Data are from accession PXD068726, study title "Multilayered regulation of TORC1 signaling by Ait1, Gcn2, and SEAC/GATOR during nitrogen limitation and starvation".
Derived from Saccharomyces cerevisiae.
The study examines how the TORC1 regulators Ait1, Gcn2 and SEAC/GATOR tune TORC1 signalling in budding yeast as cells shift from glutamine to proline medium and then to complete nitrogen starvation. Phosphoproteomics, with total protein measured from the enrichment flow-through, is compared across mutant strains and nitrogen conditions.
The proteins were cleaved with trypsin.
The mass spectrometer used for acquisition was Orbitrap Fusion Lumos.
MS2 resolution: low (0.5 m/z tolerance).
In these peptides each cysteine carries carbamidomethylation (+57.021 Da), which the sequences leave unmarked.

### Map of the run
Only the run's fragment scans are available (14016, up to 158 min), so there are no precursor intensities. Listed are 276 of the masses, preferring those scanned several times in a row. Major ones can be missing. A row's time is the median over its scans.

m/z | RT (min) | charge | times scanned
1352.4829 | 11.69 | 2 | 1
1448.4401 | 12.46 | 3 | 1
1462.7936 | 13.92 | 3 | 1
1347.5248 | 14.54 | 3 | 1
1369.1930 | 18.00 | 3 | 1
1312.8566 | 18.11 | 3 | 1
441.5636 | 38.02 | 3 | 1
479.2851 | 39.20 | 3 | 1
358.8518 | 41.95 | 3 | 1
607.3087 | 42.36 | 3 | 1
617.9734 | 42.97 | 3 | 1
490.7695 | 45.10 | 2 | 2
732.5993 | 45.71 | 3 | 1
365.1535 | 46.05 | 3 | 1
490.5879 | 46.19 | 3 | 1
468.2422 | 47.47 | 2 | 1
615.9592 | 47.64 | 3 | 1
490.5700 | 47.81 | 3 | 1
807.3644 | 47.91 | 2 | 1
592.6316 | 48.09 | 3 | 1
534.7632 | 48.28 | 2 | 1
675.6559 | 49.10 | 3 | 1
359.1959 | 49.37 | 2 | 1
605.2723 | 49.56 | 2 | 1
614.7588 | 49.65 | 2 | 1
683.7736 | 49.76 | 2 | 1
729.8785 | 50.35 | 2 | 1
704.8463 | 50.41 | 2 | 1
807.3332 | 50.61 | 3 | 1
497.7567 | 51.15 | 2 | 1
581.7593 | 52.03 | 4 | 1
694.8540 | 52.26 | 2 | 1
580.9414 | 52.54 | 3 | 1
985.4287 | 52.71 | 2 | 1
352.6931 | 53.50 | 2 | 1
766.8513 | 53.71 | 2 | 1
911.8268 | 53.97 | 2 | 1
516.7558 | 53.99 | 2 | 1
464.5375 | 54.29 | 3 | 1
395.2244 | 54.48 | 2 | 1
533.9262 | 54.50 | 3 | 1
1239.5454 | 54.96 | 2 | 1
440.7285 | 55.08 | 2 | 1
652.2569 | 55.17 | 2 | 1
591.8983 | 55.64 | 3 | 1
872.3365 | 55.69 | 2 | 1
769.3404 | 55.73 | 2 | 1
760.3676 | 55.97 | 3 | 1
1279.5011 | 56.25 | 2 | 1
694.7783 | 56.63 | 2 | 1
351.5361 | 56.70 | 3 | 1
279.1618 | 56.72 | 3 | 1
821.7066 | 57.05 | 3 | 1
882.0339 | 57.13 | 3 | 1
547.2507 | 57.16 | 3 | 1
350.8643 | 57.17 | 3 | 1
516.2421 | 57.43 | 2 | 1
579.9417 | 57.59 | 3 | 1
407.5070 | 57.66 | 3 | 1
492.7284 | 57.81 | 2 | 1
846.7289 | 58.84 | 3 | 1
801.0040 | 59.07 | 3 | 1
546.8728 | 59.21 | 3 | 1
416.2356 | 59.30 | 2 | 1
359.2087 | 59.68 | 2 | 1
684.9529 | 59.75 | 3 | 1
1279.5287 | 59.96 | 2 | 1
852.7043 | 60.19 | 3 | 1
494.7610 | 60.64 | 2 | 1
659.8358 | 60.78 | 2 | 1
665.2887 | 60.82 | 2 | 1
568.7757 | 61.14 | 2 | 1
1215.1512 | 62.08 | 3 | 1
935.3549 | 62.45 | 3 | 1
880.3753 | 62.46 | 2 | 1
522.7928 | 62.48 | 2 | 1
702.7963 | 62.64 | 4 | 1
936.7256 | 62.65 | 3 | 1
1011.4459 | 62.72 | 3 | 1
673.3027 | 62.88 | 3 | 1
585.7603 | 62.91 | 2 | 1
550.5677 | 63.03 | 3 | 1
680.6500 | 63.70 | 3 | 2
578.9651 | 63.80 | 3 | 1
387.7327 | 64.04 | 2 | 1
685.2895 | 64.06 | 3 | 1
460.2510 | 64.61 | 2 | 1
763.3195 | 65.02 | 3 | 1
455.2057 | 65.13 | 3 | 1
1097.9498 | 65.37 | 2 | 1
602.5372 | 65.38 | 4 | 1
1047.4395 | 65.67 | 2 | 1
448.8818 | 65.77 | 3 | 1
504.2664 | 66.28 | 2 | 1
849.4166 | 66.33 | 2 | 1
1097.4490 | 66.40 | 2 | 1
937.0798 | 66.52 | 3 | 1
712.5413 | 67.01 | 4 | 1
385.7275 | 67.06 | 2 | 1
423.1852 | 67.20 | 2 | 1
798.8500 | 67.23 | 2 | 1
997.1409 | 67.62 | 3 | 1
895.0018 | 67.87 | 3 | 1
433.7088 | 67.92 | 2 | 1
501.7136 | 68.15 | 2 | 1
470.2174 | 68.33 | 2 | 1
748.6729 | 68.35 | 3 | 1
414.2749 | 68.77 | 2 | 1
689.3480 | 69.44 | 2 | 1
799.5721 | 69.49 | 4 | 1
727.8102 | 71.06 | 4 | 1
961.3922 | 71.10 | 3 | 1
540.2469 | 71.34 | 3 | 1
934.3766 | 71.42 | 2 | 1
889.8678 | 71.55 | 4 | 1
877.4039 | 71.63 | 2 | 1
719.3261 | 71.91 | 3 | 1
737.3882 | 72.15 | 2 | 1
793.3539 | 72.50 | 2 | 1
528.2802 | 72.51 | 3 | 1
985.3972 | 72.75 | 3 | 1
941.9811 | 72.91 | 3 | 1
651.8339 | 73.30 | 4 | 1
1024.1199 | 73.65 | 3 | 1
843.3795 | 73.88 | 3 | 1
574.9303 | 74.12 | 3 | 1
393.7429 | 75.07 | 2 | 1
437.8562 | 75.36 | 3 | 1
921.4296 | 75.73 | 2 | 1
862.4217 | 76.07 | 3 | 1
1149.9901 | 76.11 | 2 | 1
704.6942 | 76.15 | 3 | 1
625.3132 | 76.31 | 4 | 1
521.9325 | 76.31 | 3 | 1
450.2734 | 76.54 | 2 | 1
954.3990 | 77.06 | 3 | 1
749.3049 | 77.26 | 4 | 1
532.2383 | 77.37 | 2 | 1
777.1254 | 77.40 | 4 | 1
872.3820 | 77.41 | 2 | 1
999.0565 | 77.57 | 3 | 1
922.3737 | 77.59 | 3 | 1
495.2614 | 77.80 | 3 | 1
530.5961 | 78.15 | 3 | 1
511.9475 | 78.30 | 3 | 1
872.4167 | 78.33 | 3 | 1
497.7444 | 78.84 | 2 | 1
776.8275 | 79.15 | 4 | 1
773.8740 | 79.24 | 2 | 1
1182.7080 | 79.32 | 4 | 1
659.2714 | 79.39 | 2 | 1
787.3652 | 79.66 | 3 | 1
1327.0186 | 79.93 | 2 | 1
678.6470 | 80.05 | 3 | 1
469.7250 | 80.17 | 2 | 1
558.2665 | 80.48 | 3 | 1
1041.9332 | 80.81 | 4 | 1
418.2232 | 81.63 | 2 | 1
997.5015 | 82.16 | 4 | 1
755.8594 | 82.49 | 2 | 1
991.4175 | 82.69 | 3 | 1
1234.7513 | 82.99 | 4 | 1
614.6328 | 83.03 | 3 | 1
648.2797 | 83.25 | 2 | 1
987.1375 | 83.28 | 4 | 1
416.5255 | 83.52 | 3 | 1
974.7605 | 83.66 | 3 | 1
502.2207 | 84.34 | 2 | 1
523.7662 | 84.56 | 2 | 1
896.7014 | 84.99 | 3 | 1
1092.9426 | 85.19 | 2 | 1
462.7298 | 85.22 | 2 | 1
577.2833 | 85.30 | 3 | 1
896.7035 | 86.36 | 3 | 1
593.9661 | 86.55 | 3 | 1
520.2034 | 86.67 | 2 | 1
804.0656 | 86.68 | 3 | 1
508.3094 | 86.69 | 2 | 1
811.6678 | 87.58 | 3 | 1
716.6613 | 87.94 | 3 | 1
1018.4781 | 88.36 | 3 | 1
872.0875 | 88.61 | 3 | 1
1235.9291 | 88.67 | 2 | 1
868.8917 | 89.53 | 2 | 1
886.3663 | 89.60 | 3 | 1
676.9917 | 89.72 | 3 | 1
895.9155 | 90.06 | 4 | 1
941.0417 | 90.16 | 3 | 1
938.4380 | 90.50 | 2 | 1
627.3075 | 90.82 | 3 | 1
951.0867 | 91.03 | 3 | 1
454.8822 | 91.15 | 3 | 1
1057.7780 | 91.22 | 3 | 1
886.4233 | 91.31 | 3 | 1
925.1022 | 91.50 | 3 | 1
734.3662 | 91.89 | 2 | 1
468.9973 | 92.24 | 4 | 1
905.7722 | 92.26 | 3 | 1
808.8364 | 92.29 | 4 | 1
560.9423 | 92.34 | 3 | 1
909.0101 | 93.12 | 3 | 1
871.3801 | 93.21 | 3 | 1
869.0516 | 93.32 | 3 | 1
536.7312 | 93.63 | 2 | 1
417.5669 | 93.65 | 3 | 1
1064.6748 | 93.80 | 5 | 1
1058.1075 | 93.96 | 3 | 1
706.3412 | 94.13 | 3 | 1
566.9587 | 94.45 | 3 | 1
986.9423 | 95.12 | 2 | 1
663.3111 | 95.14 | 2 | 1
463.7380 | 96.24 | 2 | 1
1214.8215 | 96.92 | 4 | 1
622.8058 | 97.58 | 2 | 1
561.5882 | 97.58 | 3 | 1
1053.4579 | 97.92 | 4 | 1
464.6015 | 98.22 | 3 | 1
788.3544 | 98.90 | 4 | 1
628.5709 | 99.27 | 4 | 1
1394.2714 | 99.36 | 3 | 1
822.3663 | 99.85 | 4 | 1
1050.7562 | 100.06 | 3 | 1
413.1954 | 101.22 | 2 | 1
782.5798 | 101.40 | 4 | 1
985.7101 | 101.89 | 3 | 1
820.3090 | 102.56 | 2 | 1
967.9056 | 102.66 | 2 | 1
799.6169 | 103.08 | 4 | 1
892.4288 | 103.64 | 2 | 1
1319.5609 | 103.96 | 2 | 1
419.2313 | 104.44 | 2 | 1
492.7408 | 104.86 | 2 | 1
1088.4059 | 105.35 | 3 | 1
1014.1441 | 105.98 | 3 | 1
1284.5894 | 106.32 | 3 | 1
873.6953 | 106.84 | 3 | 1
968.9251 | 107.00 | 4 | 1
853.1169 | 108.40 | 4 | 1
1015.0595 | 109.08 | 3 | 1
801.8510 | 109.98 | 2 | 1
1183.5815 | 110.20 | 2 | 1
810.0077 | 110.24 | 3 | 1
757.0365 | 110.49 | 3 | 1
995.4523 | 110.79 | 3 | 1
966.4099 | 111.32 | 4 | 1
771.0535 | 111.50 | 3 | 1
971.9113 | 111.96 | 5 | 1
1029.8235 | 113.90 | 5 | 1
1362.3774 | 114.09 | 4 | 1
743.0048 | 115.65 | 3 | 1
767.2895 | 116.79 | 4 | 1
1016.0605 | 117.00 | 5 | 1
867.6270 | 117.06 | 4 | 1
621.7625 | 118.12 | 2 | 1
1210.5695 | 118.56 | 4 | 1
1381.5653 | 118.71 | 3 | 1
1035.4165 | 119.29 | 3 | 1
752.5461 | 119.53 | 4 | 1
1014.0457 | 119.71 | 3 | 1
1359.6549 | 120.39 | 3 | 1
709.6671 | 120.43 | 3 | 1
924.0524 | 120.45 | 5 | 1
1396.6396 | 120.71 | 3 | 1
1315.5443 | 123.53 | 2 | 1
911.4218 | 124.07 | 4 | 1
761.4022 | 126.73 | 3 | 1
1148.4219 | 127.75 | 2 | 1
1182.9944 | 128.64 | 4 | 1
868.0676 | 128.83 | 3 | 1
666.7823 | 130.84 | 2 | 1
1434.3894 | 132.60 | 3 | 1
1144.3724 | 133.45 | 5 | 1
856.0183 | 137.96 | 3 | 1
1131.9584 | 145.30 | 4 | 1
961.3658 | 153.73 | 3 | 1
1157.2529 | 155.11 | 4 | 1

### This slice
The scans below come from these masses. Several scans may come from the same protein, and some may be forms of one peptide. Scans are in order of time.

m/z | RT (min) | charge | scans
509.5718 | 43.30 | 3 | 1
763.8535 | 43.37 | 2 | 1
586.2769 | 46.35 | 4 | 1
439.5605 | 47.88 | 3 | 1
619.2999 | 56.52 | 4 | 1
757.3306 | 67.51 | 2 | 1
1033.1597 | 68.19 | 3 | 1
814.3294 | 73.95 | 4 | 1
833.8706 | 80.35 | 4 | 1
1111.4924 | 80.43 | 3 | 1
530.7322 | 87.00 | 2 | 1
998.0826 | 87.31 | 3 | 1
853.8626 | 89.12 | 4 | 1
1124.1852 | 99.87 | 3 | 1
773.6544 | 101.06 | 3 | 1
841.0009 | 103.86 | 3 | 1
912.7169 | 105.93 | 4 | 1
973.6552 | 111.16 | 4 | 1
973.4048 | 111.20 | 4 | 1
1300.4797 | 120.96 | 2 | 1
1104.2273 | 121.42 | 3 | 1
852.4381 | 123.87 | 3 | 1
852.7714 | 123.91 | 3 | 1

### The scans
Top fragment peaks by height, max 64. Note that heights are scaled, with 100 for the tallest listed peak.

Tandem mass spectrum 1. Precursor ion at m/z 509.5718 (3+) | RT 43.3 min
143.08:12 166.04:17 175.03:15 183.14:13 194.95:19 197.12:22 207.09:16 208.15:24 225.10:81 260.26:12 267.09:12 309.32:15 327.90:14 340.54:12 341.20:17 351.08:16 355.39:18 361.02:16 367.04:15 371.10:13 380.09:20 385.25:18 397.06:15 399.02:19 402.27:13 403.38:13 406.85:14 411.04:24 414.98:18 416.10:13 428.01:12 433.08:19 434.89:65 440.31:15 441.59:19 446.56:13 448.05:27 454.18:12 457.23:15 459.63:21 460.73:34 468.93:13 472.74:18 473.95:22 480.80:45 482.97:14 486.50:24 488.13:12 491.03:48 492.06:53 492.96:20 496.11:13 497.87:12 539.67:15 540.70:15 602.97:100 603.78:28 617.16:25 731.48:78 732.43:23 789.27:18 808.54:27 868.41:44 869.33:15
Putative peptide: SHGS(+79.97)PIHNNQLSR (almost certain, 98%)
What each peak is:
175.03  y1
197.12  a2
207.09  b2-H2O
225.10  b2 or b4²⁺
351.08  b4-H3PO4
406.85  b8-H3PO4²⁺
434.89  y7²⁺
480.80  y12³⁺
491.03  y8²⁺
602.97  y11-H3PO4²⁺
617.16  y5
731.48  y6
732.43  y6 iso1
868.41  y7
869.33  y7 iso1

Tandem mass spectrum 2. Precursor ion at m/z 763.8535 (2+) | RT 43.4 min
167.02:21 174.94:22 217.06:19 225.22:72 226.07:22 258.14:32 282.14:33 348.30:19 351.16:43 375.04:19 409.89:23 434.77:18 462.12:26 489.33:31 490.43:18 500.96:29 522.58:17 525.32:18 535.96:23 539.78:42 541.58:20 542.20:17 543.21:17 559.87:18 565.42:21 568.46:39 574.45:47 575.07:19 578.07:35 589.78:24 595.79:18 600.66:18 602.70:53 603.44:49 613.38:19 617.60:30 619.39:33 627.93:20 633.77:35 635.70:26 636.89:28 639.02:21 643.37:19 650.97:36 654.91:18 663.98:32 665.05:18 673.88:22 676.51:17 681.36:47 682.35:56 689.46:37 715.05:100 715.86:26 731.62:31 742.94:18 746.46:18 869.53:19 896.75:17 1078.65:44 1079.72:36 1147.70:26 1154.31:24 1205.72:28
Same neutral mass as scan 1, at another charge and at about the same time. Shared peaks include that scan's y5, y6 and y7²⁺.
Putative peptide: SHGS(+79.97)PIHNNQLSR (almost certain, 99%)
What each peak is:
225.22  b2
282.14  b3
351.16  b4-H3PO4
434.77  y7²⁺
539.78  y9²⁺
574.45  y10-H3PO4²⁺
617.60  y5
627.93  b12-H3PO4²⁺
715.05  prec-H3PO4²⁺
731.62  y6
1078.65  y9
1079.72  y9 iso1
1147.70  y10-H3PO4

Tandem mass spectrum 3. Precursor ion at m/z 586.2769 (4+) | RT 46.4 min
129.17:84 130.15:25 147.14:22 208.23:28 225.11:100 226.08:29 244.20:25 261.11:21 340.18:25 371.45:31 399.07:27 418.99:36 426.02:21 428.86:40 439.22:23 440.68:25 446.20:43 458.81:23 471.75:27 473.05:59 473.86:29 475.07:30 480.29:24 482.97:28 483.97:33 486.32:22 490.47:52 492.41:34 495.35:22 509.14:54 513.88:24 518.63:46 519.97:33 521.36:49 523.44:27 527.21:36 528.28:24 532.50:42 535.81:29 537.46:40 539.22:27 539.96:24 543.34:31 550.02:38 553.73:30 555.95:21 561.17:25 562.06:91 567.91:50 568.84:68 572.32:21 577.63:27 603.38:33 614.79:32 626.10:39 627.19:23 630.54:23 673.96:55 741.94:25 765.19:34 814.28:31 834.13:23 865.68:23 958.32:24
Putative peptide: SHGS(+79.97)PIHNNQLSRGSATEGANK (more likely than not, 75%); or SHGSPIHNNQLS(+79.97)RGSATEGANK (less likely, 5%); or anything else (less likely, 20%)
The fragments leave the site open.
What each peak is (top candidate):
129.17  y1-H2O
147.14  y1
225.11  b2 or b4²⁺
244.20  y2-NH3
261.11  y2
539.22  y11²⁺
561.17  b6-H3PO4
562.06  prec-H3PO4⁴⁺

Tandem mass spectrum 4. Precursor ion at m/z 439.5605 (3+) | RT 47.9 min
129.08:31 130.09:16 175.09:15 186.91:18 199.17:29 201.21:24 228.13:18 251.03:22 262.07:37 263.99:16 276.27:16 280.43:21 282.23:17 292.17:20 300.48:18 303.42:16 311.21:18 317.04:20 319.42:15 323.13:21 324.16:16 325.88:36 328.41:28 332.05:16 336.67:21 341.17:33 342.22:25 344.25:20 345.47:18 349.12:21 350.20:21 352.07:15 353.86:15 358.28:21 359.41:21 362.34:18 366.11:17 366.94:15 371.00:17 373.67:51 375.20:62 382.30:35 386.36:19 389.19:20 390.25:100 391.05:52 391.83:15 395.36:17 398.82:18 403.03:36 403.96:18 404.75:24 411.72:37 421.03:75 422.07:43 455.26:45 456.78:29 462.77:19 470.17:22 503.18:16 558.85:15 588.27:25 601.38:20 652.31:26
Putative peptide: RALNENEDISR (highly likely, 95%)
What each peak is:
129.08  a1
175.09  y1
228.13  b2 or b4²⁺
262.07  y2
341.17  b3
375.20  y3
455.26  b4

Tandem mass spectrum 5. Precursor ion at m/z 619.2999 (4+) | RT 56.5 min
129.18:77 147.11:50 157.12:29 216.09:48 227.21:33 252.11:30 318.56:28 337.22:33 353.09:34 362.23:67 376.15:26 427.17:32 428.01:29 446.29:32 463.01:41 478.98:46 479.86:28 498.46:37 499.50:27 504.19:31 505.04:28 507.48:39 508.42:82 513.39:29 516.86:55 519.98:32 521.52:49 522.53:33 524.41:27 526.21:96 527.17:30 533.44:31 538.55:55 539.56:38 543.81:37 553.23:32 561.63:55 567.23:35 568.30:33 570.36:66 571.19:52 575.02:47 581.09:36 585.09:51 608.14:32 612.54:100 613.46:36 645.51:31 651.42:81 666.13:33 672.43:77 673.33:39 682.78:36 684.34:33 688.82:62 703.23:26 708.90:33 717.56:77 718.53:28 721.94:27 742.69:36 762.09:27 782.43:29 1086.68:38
Putative peptide: ETERS(+79.97)PSSSPIHNATKPEEAVK (about even, 50%); or ETERSPSSS(+79.97)PIHNATKPEEAVK (less likely, 20%); or ET(+79.97)ERSPSSSPIHNATKPEEAVK (less likely, 10%); or ETERSPS(+79.97)SSPIHNATKPEEAVK (less likely, 5%)
The fragments leave the site open.
What each peak is (top candidate):
147.11  y1
446.29  y4
612.54  y11²⁺
672.43  y6
673.33  y6 iso1
703.23  b13-H3PO4²⁺
717.56  y13²⁺
782.43  y7-H2O or y21³⁺
1086.68  y10

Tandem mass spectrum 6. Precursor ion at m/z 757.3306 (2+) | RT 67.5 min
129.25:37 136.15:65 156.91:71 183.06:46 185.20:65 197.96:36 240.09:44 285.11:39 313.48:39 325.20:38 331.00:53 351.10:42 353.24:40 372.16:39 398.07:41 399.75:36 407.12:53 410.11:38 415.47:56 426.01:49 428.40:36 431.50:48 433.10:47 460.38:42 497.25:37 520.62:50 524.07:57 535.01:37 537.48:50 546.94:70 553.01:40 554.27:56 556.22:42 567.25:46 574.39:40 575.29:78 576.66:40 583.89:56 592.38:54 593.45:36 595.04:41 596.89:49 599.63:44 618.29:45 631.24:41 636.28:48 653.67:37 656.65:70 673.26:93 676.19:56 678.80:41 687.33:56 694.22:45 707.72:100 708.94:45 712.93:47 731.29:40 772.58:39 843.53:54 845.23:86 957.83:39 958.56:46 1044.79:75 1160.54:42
Putative peptide: IAASDINS(+79.97)DSEPSK (more likely than not, 65%); or IAASDINSDS(+79.97)EPSK (less likely, 25%)
The fragments leave the site open.
What each peak is (top candidate):
156.91  a2
331.00  y3
546.94  y5
845.23  y8-H3PO4

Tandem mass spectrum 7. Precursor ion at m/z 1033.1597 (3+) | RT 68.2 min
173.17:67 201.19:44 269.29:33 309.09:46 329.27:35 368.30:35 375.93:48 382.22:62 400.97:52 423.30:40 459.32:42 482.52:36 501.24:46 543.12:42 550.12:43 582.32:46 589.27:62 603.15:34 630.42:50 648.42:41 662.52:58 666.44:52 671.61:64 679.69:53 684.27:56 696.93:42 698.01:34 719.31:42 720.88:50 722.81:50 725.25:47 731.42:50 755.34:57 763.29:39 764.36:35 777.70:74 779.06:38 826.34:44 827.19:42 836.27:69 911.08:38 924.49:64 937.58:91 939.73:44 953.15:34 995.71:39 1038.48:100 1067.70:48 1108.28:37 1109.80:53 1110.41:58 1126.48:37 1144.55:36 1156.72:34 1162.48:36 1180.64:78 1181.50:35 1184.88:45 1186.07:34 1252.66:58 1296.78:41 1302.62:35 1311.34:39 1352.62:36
Putative peptide: VTSASSTISNTSTKT(+79.97)PTTAAATTTSSNANSR with an M+1 precursor (less likely, 30%); or VTSASSTISNTS(+79.97)TKTPTTAAATTTSSNANSR with an M+1 precursor (less likely, 10%); or VTSASSTIS(+79.97)NTSTKTPTTAAATTTSSNANSR with an M+1 precursor (less likely, 10%); or VTSASSTISNT(+79.97)STKTPTTAAATTTSSNANSR with an M+1 precursor (less likely, 5%); or anything else (about even, 45%)
The fragments leave the site open.
What each peak is (top candidate):
173.17  a2
201.19  b2
648.42  y6
755.34  y22³⁺
836.27  y8
937.58  y9
1038.48  y10
1109.80  y11
1180.64  y12
1181.50  y12 iso1
1352.62  y14

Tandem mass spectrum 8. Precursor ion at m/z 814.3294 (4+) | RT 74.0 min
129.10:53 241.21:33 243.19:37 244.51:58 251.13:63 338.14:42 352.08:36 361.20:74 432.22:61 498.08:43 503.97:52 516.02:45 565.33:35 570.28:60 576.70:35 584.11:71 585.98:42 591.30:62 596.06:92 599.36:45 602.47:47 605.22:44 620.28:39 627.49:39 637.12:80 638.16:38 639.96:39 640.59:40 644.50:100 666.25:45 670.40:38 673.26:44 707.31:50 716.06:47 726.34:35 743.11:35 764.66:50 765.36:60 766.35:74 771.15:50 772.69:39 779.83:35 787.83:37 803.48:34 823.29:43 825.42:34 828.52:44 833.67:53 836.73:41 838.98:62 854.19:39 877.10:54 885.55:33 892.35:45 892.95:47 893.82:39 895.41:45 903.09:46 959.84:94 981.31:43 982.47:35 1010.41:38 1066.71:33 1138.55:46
Putative peptide: no confident match

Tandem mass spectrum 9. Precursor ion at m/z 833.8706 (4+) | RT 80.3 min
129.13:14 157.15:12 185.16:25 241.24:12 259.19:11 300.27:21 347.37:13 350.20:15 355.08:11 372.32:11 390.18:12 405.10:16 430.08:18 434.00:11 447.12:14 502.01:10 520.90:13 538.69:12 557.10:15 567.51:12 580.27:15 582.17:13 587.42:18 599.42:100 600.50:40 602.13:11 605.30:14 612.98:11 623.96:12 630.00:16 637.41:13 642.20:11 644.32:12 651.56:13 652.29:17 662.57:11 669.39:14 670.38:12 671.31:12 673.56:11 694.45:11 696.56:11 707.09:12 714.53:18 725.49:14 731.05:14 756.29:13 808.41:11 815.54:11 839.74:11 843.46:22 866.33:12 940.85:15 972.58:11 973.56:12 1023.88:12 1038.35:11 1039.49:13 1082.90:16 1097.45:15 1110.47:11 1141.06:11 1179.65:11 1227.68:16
Putative peptide: AIRS(+79.97)GNEEESGNEQVNHNDEAEEDPLLTR (more likely than not, 80%); or AIRSGNEEES(+79.97)GNEQVNHNDEAEEDPLLTR (less likely, 10%)
The fragments leave the site open.
What each peak is (top candidate):
157.15  a2 or y1-H2O
185.16  b2
259.19  y2-NH3
300.27  y5²⁺
372.32  y3-NH3
557.10  b11-H3PO4²⁺
599.42  y5
600.50  y5 iso1
714.53  y6
808.41  b7
843.46  y7
940.85  y16²⁺
972.58  y8

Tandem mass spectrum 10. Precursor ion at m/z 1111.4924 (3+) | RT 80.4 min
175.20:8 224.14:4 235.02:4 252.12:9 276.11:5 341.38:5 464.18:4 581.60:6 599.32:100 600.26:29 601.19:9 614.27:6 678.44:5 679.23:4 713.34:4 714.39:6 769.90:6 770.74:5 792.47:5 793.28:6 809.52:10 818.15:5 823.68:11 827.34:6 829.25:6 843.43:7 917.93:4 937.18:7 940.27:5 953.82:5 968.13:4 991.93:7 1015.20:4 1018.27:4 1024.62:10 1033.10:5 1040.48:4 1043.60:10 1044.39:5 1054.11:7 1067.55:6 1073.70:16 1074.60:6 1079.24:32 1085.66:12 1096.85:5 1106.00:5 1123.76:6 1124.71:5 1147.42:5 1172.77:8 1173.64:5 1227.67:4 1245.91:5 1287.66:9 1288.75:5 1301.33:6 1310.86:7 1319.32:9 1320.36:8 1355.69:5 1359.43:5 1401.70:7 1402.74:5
Putative peptide: AIRS(+79.97)GNEEESGNEQVNHNDEAEEDPLLTR (highly likely, 95%); or AIRSGNEEES(+79.97)GNEQVNHNDEAEEDPLLTR (less likely, 5%)
The fragments leave the site open.
What each peak is (top candidate):
175.20  y1
252.12  y4²⁺
276.11  y2
341.38  b3
599.32  y5
600.26  y5 iso1
678.44  b13-H3PO4²⁺
714.39  y6
769.90  y13²⁺
843.43  y7
1043.60  y9
1079.24  prec-H3PO4³⁺
1096.85  b20-H3PO4²⁺
1172.77  y10
1173.64  y10 iso1
1287.66  y11
1288.75  y11 iso1
1355.69  b13-H3PO4
1401.70  y12
1402.74  y12 iso1

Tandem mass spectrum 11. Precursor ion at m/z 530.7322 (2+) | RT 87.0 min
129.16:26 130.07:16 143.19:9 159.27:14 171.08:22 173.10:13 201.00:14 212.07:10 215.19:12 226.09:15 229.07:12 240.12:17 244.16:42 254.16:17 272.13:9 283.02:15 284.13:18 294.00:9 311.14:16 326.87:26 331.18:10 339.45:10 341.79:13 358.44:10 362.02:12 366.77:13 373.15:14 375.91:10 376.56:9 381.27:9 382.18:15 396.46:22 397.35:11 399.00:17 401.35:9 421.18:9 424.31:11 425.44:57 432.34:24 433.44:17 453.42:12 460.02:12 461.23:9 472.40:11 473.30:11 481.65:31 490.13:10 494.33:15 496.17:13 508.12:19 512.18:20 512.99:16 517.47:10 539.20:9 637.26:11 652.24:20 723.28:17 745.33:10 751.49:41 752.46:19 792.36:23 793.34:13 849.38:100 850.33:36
Putative peptide: IGS(+79.97)ALNT(+79.97)PK (almost certain, 99%)
What each peak is:
171.08  b2
226.09  y2-H2O
240.12  b3-H3PO4
244.16  y2
311.14  b4-H3PO4
326.87  y5²⁺
424.31  b5-H3PO4
425.44  y8-H3PO4²⁺
481.65  prec-H3PO4²⁺
539.20  y4
652.24  y5
723.28  y6
792.36  y7-H3PO4
793.34  y7-H3PO4 iso1
849.38  y8-H3PO4
850.33  y8-H3PO4 iso1

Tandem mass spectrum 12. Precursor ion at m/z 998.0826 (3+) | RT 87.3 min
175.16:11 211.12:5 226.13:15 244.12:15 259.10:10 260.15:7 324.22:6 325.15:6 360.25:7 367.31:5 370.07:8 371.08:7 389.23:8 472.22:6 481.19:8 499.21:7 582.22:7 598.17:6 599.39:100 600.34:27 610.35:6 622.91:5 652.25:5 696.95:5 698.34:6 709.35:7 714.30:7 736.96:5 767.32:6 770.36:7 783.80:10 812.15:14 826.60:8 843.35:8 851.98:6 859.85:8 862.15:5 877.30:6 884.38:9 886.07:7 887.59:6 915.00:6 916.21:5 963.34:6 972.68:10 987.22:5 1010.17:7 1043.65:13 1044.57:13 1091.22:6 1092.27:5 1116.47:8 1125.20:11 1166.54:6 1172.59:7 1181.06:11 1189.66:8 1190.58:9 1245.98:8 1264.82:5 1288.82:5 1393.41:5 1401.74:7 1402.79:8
Compared with scan 10, this peptide measures about 340.23 Da lighter. Recurring here: that scan's y1, y5, y6, y7, y9, y10 and y12.
Putative peptide: SGNEEES(+79.97)GNEQVNHNDEAEEDPLLTR (highly likely, 85%); or S(+79.97)GNEEESGNEQVNHNDEAEEDPLLTR (less likely, 15%)
The fragments leave the site open.
What each peak is (top candidate):
175.16  y1
259.10  b3
370.07  b4-H2O
389.23  y3
499.21  b5-H2O
599.39  y5
600.34  y5 iso1
714.30  y6
843.35  y7
972.68  y8
1043.65  y9
1125.20  y20-H3PO4²⁺
1172.59  y10
1189.66  y21-H3PO4²⁺
1245.98  b22²⁺
1401.74  y12
1402.79  y12 iso1

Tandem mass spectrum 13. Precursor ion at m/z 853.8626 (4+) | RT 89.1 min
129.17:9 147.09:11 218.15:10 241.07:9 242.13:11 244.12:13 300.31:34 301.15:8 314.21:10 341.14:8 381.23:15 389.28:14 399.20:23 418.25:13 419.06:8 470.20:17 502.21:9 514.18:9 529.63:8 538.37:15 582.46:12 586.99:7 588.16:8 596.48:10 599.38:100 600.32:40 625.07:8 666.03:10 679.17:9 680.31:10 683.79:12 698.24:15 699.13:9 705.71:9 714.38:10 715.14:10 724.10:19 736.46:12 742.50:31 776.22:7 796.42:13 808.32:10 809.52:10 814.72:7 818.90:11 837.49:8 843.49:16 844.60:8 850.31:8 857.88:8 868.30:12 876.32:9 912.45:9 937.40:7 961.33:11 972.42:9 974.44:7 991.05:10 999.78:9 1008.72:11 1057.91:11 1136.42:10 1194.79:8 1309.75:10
Relative to scan 10, the neutral mass is about 79.97 Da heavier. The peaks in common include that scan's b3, y5, y6 and y7.
Putative peptide: AIRS(+79.97)GNEEES(+79.97)GNEQVNHNDEAEEDPLLTR (almost certain, 99%)
What each peak is:
300.31  y5²⁺
341.14  b3
389.28  y3
502.21  y4
582.46  y5-NH3
586.99  y10²⁺
599.38  y5
600.32  y5 iso1
679.17  b6
714.38  y6
808.32  b7
843.49  y7
844.60  y7 iso1
876.32  y15²⁺
912.45  y23³⁺
937.40  b8
972.42  y8
1136.42  b20-H3PO4²⁺

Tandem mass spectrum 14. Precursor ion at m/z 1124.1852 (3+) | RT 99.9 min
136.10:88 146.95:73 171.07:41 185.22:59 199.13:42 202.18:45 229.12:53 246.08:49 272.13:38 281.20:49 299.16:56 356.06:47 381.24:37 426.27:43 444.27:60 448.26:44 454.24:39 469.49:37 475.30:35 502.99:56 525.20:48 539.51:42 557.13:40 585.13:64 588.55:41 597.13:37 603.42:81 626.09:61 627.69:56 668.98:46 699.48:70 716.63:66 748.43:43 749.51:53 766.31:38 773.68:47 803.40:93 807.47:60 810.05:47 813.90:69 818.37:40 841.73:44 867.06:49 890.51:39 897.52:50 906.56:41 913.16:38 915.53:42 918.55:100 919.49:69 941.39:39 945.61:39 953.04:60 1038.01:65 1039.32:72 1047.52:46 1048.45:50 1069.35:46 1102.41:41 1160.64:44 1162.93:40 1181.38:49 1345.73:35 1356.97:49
Putative peptide: unassigned

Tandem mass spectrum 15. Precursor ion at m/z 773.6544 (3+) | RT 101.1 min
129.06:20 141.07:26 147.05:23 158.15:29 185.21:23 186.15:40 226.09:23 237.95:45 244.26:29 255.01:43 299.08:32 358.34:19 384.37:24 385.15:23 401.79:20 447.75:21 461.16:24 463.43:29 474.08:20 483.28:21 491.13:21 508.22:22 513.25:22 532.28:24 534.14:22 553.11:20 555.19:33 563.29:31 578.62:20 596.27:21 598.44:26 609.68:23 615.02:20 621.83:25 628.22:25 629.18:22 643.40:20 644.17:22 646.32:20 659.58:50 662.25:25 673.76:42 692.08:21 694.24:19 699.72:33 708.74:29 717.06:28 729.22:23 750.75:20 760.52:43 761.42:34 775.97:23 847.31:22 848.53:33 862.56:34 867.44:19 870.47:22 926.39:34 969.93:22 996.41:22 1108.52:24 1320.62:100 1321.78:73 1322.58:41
Putative peptide: NAS(+79.97)QTS(+79.97)LHPDNFSNCTPIR (about even, 45%); or NAS(+79.97)QT(+79.97)SLHPDNFSNCTPIR (about even, 40%); or NASQT(+79.97)S(+79.97)LHPDNFSNCTPIR (less likely, 15%)
The fragments leave the site open.
What each peak is (top candidate):
158.15  a2 or y1-NH3
186.15  b2
555.19  y9²⁺
646.32  y5
760.52  y6
847.31  y7
862.56  b7
1108.52  y9
1320.62  y11
1321.78  y11 iso1

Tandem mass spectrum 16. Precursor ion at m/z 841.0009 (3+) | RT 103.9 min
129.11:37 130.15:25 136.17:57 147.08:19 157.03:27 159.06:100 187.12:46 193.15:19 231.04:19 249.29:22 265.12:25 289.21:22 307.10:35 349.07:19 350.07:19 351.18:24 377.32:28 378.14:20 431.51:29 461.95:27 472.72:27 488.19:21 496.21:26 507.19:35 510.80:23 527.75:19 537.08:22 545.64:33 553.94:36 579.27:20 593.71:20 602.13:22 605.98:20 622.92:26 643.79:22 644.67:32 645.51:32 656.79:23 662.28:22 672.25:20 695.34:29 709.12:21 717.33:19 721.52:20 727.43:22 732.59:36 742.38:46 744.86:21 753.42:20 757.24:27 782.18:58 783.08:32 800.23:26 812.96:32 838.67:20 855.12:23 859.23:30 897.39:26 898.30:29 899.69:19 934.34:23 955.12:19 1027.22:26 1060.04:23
Putative peptide: GVGYIYES(+79.97)EVSDDEDSSTEACK with an M+1 precursor (about even, 55%); or GVGYIYESEVS(+79.97)DDEDSSTEACK with an M+1 precursor (less likely, 25%); or GVGYIY(+79.97)ESEVSDDEDSSTEACK with an M+1 precursor (less likely, 15%)
The fragments leave the site open.
What each peak is (top candidate):
129.11  a2 or y1-H2O
136.17  Imm-Y
147.08  y1
157.03  b2
307.10  y2
377.32  b4
507.19  y4
672.25  y12²⁺
695.34  y6
782.18  y7
783.08  y7 iso1
897.39  y8
934.34  y16²⁺

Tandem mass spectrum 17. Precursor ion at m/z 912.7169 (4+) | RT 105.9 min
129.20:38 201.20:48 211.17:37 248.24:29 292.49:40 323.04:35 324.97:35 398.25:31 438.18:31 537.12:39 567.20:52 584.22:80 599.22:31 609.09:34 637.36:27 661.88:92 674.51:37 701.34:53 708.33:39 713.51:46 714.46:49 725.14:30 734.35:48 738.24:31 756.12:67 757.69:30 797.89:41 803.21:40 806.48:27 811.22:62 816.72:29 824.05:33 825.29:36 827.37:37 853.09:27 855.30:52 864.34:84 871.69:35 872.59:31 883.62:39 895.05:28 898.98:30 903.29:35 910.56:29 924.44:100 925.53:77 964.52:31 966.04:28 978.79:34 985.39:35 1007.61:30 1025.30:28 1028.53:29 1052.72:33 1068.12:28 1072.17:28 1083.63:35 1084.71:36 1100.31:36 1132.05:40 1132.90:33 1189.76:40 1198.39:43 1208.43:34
Putative peptide: EGS(+79.97)PAILTTGKPSSRPQDAPPLIVETPNEPGAPSR with an M+1 precursor (more likely than not, 65%); or EGSPAILTTGKPSS(+79.97)RPQDAPPLIVETPNEPGAPSR with an M+1 precursor (less likely, 5%); or EGSPAILTTGKPS(+79.97)SRPQDAPPLIVETPNEPGAPSR with an M+1 precursor (less likely, 5%); or anything else (less likely, 25%)
The fragments leave the site open.
What each peak is (top candidate):
584.22  y6
713.51  y7
827.37  y8
924.44  y9
1007.61  b10 or y10-H2O
1025.30  y10
1084.71  b21²⁺
1198.39  b24-H3PO4²⁺
1208.43  y23²⁺

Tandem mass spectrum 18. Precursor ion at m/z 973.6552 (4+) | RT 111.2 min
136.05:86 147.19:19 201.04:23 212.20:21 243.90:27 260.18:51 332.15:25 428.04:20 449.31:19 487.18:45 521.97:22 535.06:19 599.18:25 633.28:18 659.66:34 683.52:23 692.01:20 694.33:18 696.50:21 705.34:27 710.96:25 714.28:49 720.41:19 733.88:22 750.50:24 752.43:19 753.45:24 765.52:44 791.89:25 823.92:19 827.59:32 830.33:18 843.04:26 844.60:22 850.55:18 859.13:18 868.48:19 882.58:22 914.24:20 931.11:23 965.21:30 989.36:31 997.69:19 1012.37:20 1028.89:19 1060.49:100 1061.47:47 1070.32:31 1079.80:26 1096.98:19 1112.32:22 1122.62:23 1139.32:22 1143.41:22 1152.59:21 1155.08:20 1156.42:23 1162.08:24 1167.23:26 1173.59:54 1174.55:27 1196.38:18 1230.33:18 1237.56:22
Putative peptide: EAEHMNDRSSS(+79.97)KS(+79.97)QDDDYYVSLLSPNEEEDIK with an M+1 precursor (less likely, 10%); or EAEHMNDRSS(+79.97)SKS(+79.97)QDDDYYVSLLSPNEEEDIK with an M+1 precursor (less likely, 10%); or EAEHMNDRSS(+79.97)S(+79.97)KSQDDDYYVSLLSPNEEEDIK with an M+1 precursor (less likely, 10%); or EAEHMNDRS(+79.97)SSKS(+79.97)QDDDYYVSLLSPNEEEDIK with an M+1 precursor (less likely, 10%); or anything else (about even, 60%)
The fragments leave the site open.
What each peak is (top candidate):
136.05  Imm-Y
147.19  y1
201.04  b2
260.18  y2
487.18  y8²⁺ or y4-NH3
633.28  y5
694.33  b6-H2O
989.36  b16²⁺
1060.49  y9
1061.47  y9 iso1
1070.32  b9
1173.59  y10
1174.55  y10 iso1

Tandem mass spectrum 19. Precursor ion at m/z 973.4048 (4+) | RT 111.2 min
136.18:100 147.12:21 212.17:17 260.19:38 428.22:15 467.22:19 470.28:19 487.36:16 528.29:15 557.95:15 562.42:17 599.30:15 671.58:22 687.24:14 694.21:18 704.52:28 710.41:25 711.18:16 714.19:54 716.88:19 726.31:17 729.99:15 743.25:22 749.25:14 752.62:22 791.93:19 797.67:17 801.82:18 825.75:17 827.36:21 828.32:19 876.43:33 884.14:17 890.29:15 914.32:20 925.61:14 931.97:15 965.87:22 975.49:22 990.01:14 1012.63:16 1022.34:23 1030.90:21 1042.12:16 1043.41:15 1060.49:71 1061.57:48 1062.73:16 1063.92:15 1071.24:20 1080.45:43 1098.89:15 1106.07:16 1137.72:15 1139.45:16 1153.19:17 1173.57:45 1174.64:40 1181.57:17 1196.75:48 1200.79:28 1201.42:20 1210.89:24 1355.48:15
Putative peptide: EAEHMNDRSSS(+79.97)KS(+79.97)QDDDYYVSLLSPNEEEDIK (less likely, 10%); or EAEHMNDRSS(+79.97)SKS(+79.97)QDDDYYVSLLSPNEEEDIK (less likely, 10%); or EAEHMNDRS(+79.97)SSKS(+79.97)QDDDYYVSLLSPNEEEDIK (less likely, 5%); or EAEHMNDRS(+79.97)SS(+79.97)KSQDDDYYVSLLSPNEEEDIK (less likely, 5%); or anything else (more likely than not, 70%)
The fragments leave the site open.
What each peak is (top candidate):
136.18  Imm-Y
147.12  y1
260.19  y2
467.22  b4
694.21  b6-H2O
827.36  b7
876.43  y7
931.97  b15²⁺
1022.34  y25³⁺
1043.41  y9-NH3
1060.49  y9
1061.57  y9 iso1
1139.45  b10-H2O
1173.57  y10
1174.64  y10 iso1

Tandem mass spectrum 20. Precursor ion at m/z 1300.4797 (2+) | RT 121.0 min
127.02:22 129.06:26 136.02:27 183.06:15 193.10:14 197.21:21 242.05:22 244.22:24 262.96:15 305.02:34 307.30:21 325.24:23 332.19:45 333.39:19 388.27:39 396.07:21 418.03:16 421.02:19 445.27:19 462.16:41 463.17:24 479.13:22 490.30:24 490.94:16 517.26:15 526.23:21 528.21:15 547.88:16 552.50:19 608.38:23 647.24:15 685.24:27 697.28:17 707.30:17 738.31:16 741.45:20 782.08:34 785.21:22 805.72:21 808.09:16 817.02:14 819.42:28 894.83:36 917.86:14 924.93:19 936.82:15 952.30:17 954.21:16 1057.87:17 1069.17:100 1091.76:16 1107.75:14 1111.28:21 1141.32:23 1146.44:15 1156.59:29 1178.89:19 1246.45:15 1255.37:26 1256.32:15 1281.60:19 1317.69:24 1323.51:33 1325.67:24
Putative peptide: GVGYIYES(+79.97)EVS(+79.97)DDEDSSTEACK (about even, 40%); or GVGYIY(+79.97)ESEVS(+79.97)DDEDSSTEACK (less likely, 15%); or GVGYIYES(+79.97)EVSDDEDSS(+79.97)TEACK (less likely, 5%); or anything else (about even, 40%)
The fragments leave the site open.
What each peak is (top candidate):
129.06  a2 or y1-H2O
136.02  Imm-Y
462.16  a5
490.30  b5
608.38  y5
782.08  y7 or b7
1141.32  y10
1246.45  b11-H3PO4

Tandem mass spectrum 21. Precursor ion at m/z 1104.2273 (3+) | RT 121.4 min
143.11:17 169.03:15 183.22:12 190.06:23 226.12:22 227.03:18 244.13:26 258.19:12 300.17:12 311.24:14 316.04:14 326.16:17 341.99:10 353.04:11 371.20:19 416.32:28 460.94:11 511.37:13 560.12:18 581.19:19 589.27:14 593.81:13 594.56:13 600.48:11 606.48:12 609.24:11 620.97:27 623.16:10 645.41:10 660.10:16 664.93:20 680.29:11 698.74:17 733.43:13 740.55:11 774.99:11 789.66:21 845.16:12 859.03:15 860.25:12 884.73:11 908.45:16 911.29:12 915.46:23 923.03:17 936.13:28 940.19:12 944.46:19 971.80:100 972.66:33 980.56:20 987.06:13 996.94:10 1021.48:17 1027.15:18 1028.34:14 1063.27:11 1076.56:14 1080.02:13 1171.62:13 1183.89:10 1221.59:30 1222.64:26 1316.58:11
Putative peptide: VSGILEETDVVQPPSVGGILPHSGS(+79.97)QDDLRK with an M+1 precursor (about even, 45%); or VSGILEETDVVQPPSVGGILPHS(+79.97)GSQDDLRK with an M+1 precursor (less likely, 30%); or anything else (less likely, 25%)
The fragments leave the site open.
What each peak is (top candidate):
169.03  b2-H2O
226.12  b3-H2O
244.13  b3
416.32  y3
789.66  y22³⁺
944.46  b9
971.80  y18²⁺ or y19-H3PO4²⁺
987.06  b20-H2O²⁺
1183.89  y22²⁺
1221.59  y11-H3PO4

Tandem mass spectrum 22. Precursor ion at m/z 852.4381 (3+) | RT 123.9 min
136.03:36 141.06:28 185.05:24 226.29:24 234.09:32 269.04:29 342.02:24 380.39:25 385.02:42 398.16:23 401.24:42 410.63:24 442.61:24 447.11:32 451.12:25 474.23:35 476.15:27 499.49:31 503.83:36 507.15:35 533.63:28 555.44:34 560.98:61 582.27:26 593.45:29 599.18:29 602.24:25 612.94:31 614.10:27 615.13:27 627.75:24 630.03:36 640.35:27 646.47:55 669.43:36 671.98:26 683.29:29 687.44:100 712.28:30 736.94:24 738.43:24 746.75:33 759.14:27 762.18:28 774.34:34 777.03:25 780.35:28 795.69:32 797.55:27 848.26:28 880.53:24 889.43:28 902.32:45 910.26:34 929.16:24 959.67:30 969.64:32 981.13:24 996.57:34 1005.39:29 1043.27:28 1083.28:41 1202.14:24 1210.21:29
Putative peptide: NATGAAIPVAGPSST(+79.97)PSPVIPVADASK (less likely, 25%); or NATGAAIPVAGPSSTPS(+79.97)PVIPVADASK (less likely, 15%); or NATGAAIPVAGPSS(+79.97)TPSPVIPVADASK (less likely, 10%); or NATGAAIPVAGPS(+79.97)STPSPVIPVADASK (less likely, 10%); or anything else (about even, 40%)
The fragments leave the site open.
What each peak is (top candidate):
234.09  y2
269.04  b3-H2O
398.16  b5-NH3 or b9²⁺
582.27  b7-NH3
599.18  b7
687.44  y7
736.94  b16²⁺
780.35  b17²⁺ or b18-H3PO4²⁺
996.57  y10

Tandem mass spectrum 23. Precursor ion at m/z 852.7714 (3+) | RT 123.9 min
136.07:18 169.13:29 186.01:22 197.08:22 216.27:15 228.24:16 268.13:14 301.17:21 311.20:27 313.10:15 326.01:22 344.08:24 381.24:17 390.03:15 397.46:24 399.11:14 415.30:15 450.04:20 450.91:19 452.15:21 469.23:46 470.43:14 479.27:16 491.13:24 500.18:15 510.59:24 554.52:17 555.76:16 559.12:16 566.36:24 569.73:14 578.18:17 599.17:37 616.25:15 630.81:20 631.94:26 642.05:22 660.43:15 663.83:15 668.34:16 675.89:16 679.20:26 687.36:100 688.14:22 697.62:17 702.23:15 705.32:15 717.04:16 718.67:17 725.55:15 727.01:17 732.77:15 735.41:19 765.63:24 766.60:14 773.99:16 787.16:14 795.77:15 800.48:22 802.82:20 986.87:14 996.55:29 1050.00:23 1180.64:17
Putative peptide: NATGAAIPVAGPSST(+79.97)PSPVIPVADASK with an M+1 precursor (about even, 45%); or NATGAAIPVAGPSSTPS(+79.97)PVIPVADASK with an M+1 precursor (less likely, 35%); or NATGAAIPVAGPSS(+79.97)TPSPVIPVADASK with an M+1 precursor (less likely, 15%); or NATGAAIPVAGPS(+79.97)STPSPVIPVADASK with an M+1 precursor (less likely, 5%)
The fragments leave the site open.
What each peak is (top candidate):
186.01  b2
326.01  b4-H2O
344.08  b4
415.30  b5
469.23  b6-NH3
491.13  y5
554.52  b13²⁺
599.17  b7
675.89  y14-H3PO4²⁺
679.20  b8-NH3 or b15-H2O²⁺
687.36  y7
800.48  y8
996.55  y10
1180.64  y12

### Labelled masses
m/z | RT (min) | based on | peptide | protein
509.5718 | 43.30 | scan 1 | SHGS(+79.97)PIHNNQLSR | SKG6
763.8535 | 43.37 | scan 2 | SHGS(+79.97)PIHNNQLSR | SKG6
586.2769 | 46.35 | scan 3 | SHGS(+79.97)PIHNNQLSRGSATEGANK (uncertain) | SKG6, if the peptide is right
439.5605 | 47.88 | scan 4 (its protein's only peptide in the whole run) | RALNENEDISR | DID2 (rests on one peptide)
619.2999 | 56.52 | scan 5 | ETERS(+79.97)PSSSPIHNATKPEEAVK (site uncertain) | NOT3
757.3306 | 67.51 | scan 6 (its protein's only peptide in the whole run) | IAASDINS(+79.97)DSEPSK (site uncertain) | UBP13 (rests on one peptide)
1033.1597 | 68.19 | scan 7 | VTSASSTISNTSTKT(+79.97)PTTAAATTTSSNANSR with an M+1 precursor (only a guess) | NOT3, if the peptide is right
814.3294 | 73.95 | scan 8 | not assigned | -
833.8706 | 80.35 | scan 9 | AIRS(+79.97)GNEEESGNEQVNHNDEAEEDPLLTR (site uncertain) | AKR1
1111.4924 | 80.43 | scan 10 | AIRS(+79.97)GNEEESGNEQVNHNDEAEEDPLLTR (site uncertain) | AKR1
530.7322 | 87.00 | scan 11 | IGS(+79.97)ALNT(+79.97)PK | NOT3
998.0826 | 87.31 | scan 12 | SGNEEES(+79.97)GNEQVNHNDEAEEDPLLTR (site uncertain) | AKR1
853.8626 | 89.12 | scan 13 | AIRS(+79.97)GNEEES(+79.97)GNEQVNHNDEAEEDPLLTR | AKR1
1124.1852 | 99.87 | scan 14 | not assigned | -
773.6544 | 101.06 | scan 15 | NAS(+79.97)QTS(+79.97)LHPDNFSNCTPIR (site uncertain) | SKG6
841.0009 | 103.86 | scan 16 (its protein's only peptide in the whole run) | GVGYIYES(+79.97)EVSDDEDSSTEACK with an M+1 precursor (site uncertain) | GCD6 (rests on one peptide)
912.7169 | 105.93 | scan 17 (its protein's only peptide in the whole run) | EGS(+79.97)PAILTTGKPSSRPQDAPPLIVETPNEPGAPSR with an M+1 precursor (uncertain) | UBP13, if the peptide is right (rests on one peptide)
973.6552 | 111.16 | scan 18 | EAEHMNDRSSS(+79.97)KS(+79.97)QDDDYYVSLLSPNEEEDIK with an M+1 precursor (only a guess) | SKG6, if the peptide is right
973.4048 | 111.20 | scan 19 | EAEHMNDRSSS(+79.97)KS(+79.97)QDDDYYVSLLSPNEEEDIK (only a guess) | SKG6, if the peptide is right
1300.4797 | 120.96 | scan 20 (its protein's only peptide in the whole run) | GVGYIYES(+79.97)EVS(+79.97)DDEDSSTEACK (only a guess) | GCD6, if the peptide is right (rests on one peptide)
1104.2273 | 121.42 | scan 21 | VSGILEETDVVQPPSVGGILPHSGS(+79.97)QDDLRK with an M+1 precursor (only a guess) | SKG6, if the peptide is right
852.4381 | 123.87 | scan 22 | NATGAAIPVAGPSST(+79.97)PSPVIPVADASK (only a guess) | NOT3, if the peptide is right
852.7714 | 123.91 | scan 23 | NATGAAIPVAGPSST(+79.97)PSPVIPVADASK with an M+1 precursor (site uncertain) | NOT3

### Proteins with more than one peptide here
- Scans 1, 2 and 15: 2 peptides of Protein SKG6 (SKG6, P32900). These scans cover residues 217-235 and 248-260 of its 734 residues. Scans 3, 18, 19 and 21 may belong here too.
- Scans 5, 11 and 23: 3 peptides of General negative regulator of transcription subunit 3 (NOT3, P06102). These scans cover residues 291-339 and 448-456 of its 836 residues. Scans 7 and 22 may belong here too.
- Scans 9, 10, 12 and 13: 2 peptides of Palmitoyltransferase AKR1 (AKR1, P39010). These scans cover residues 48-76 of its 764 residues.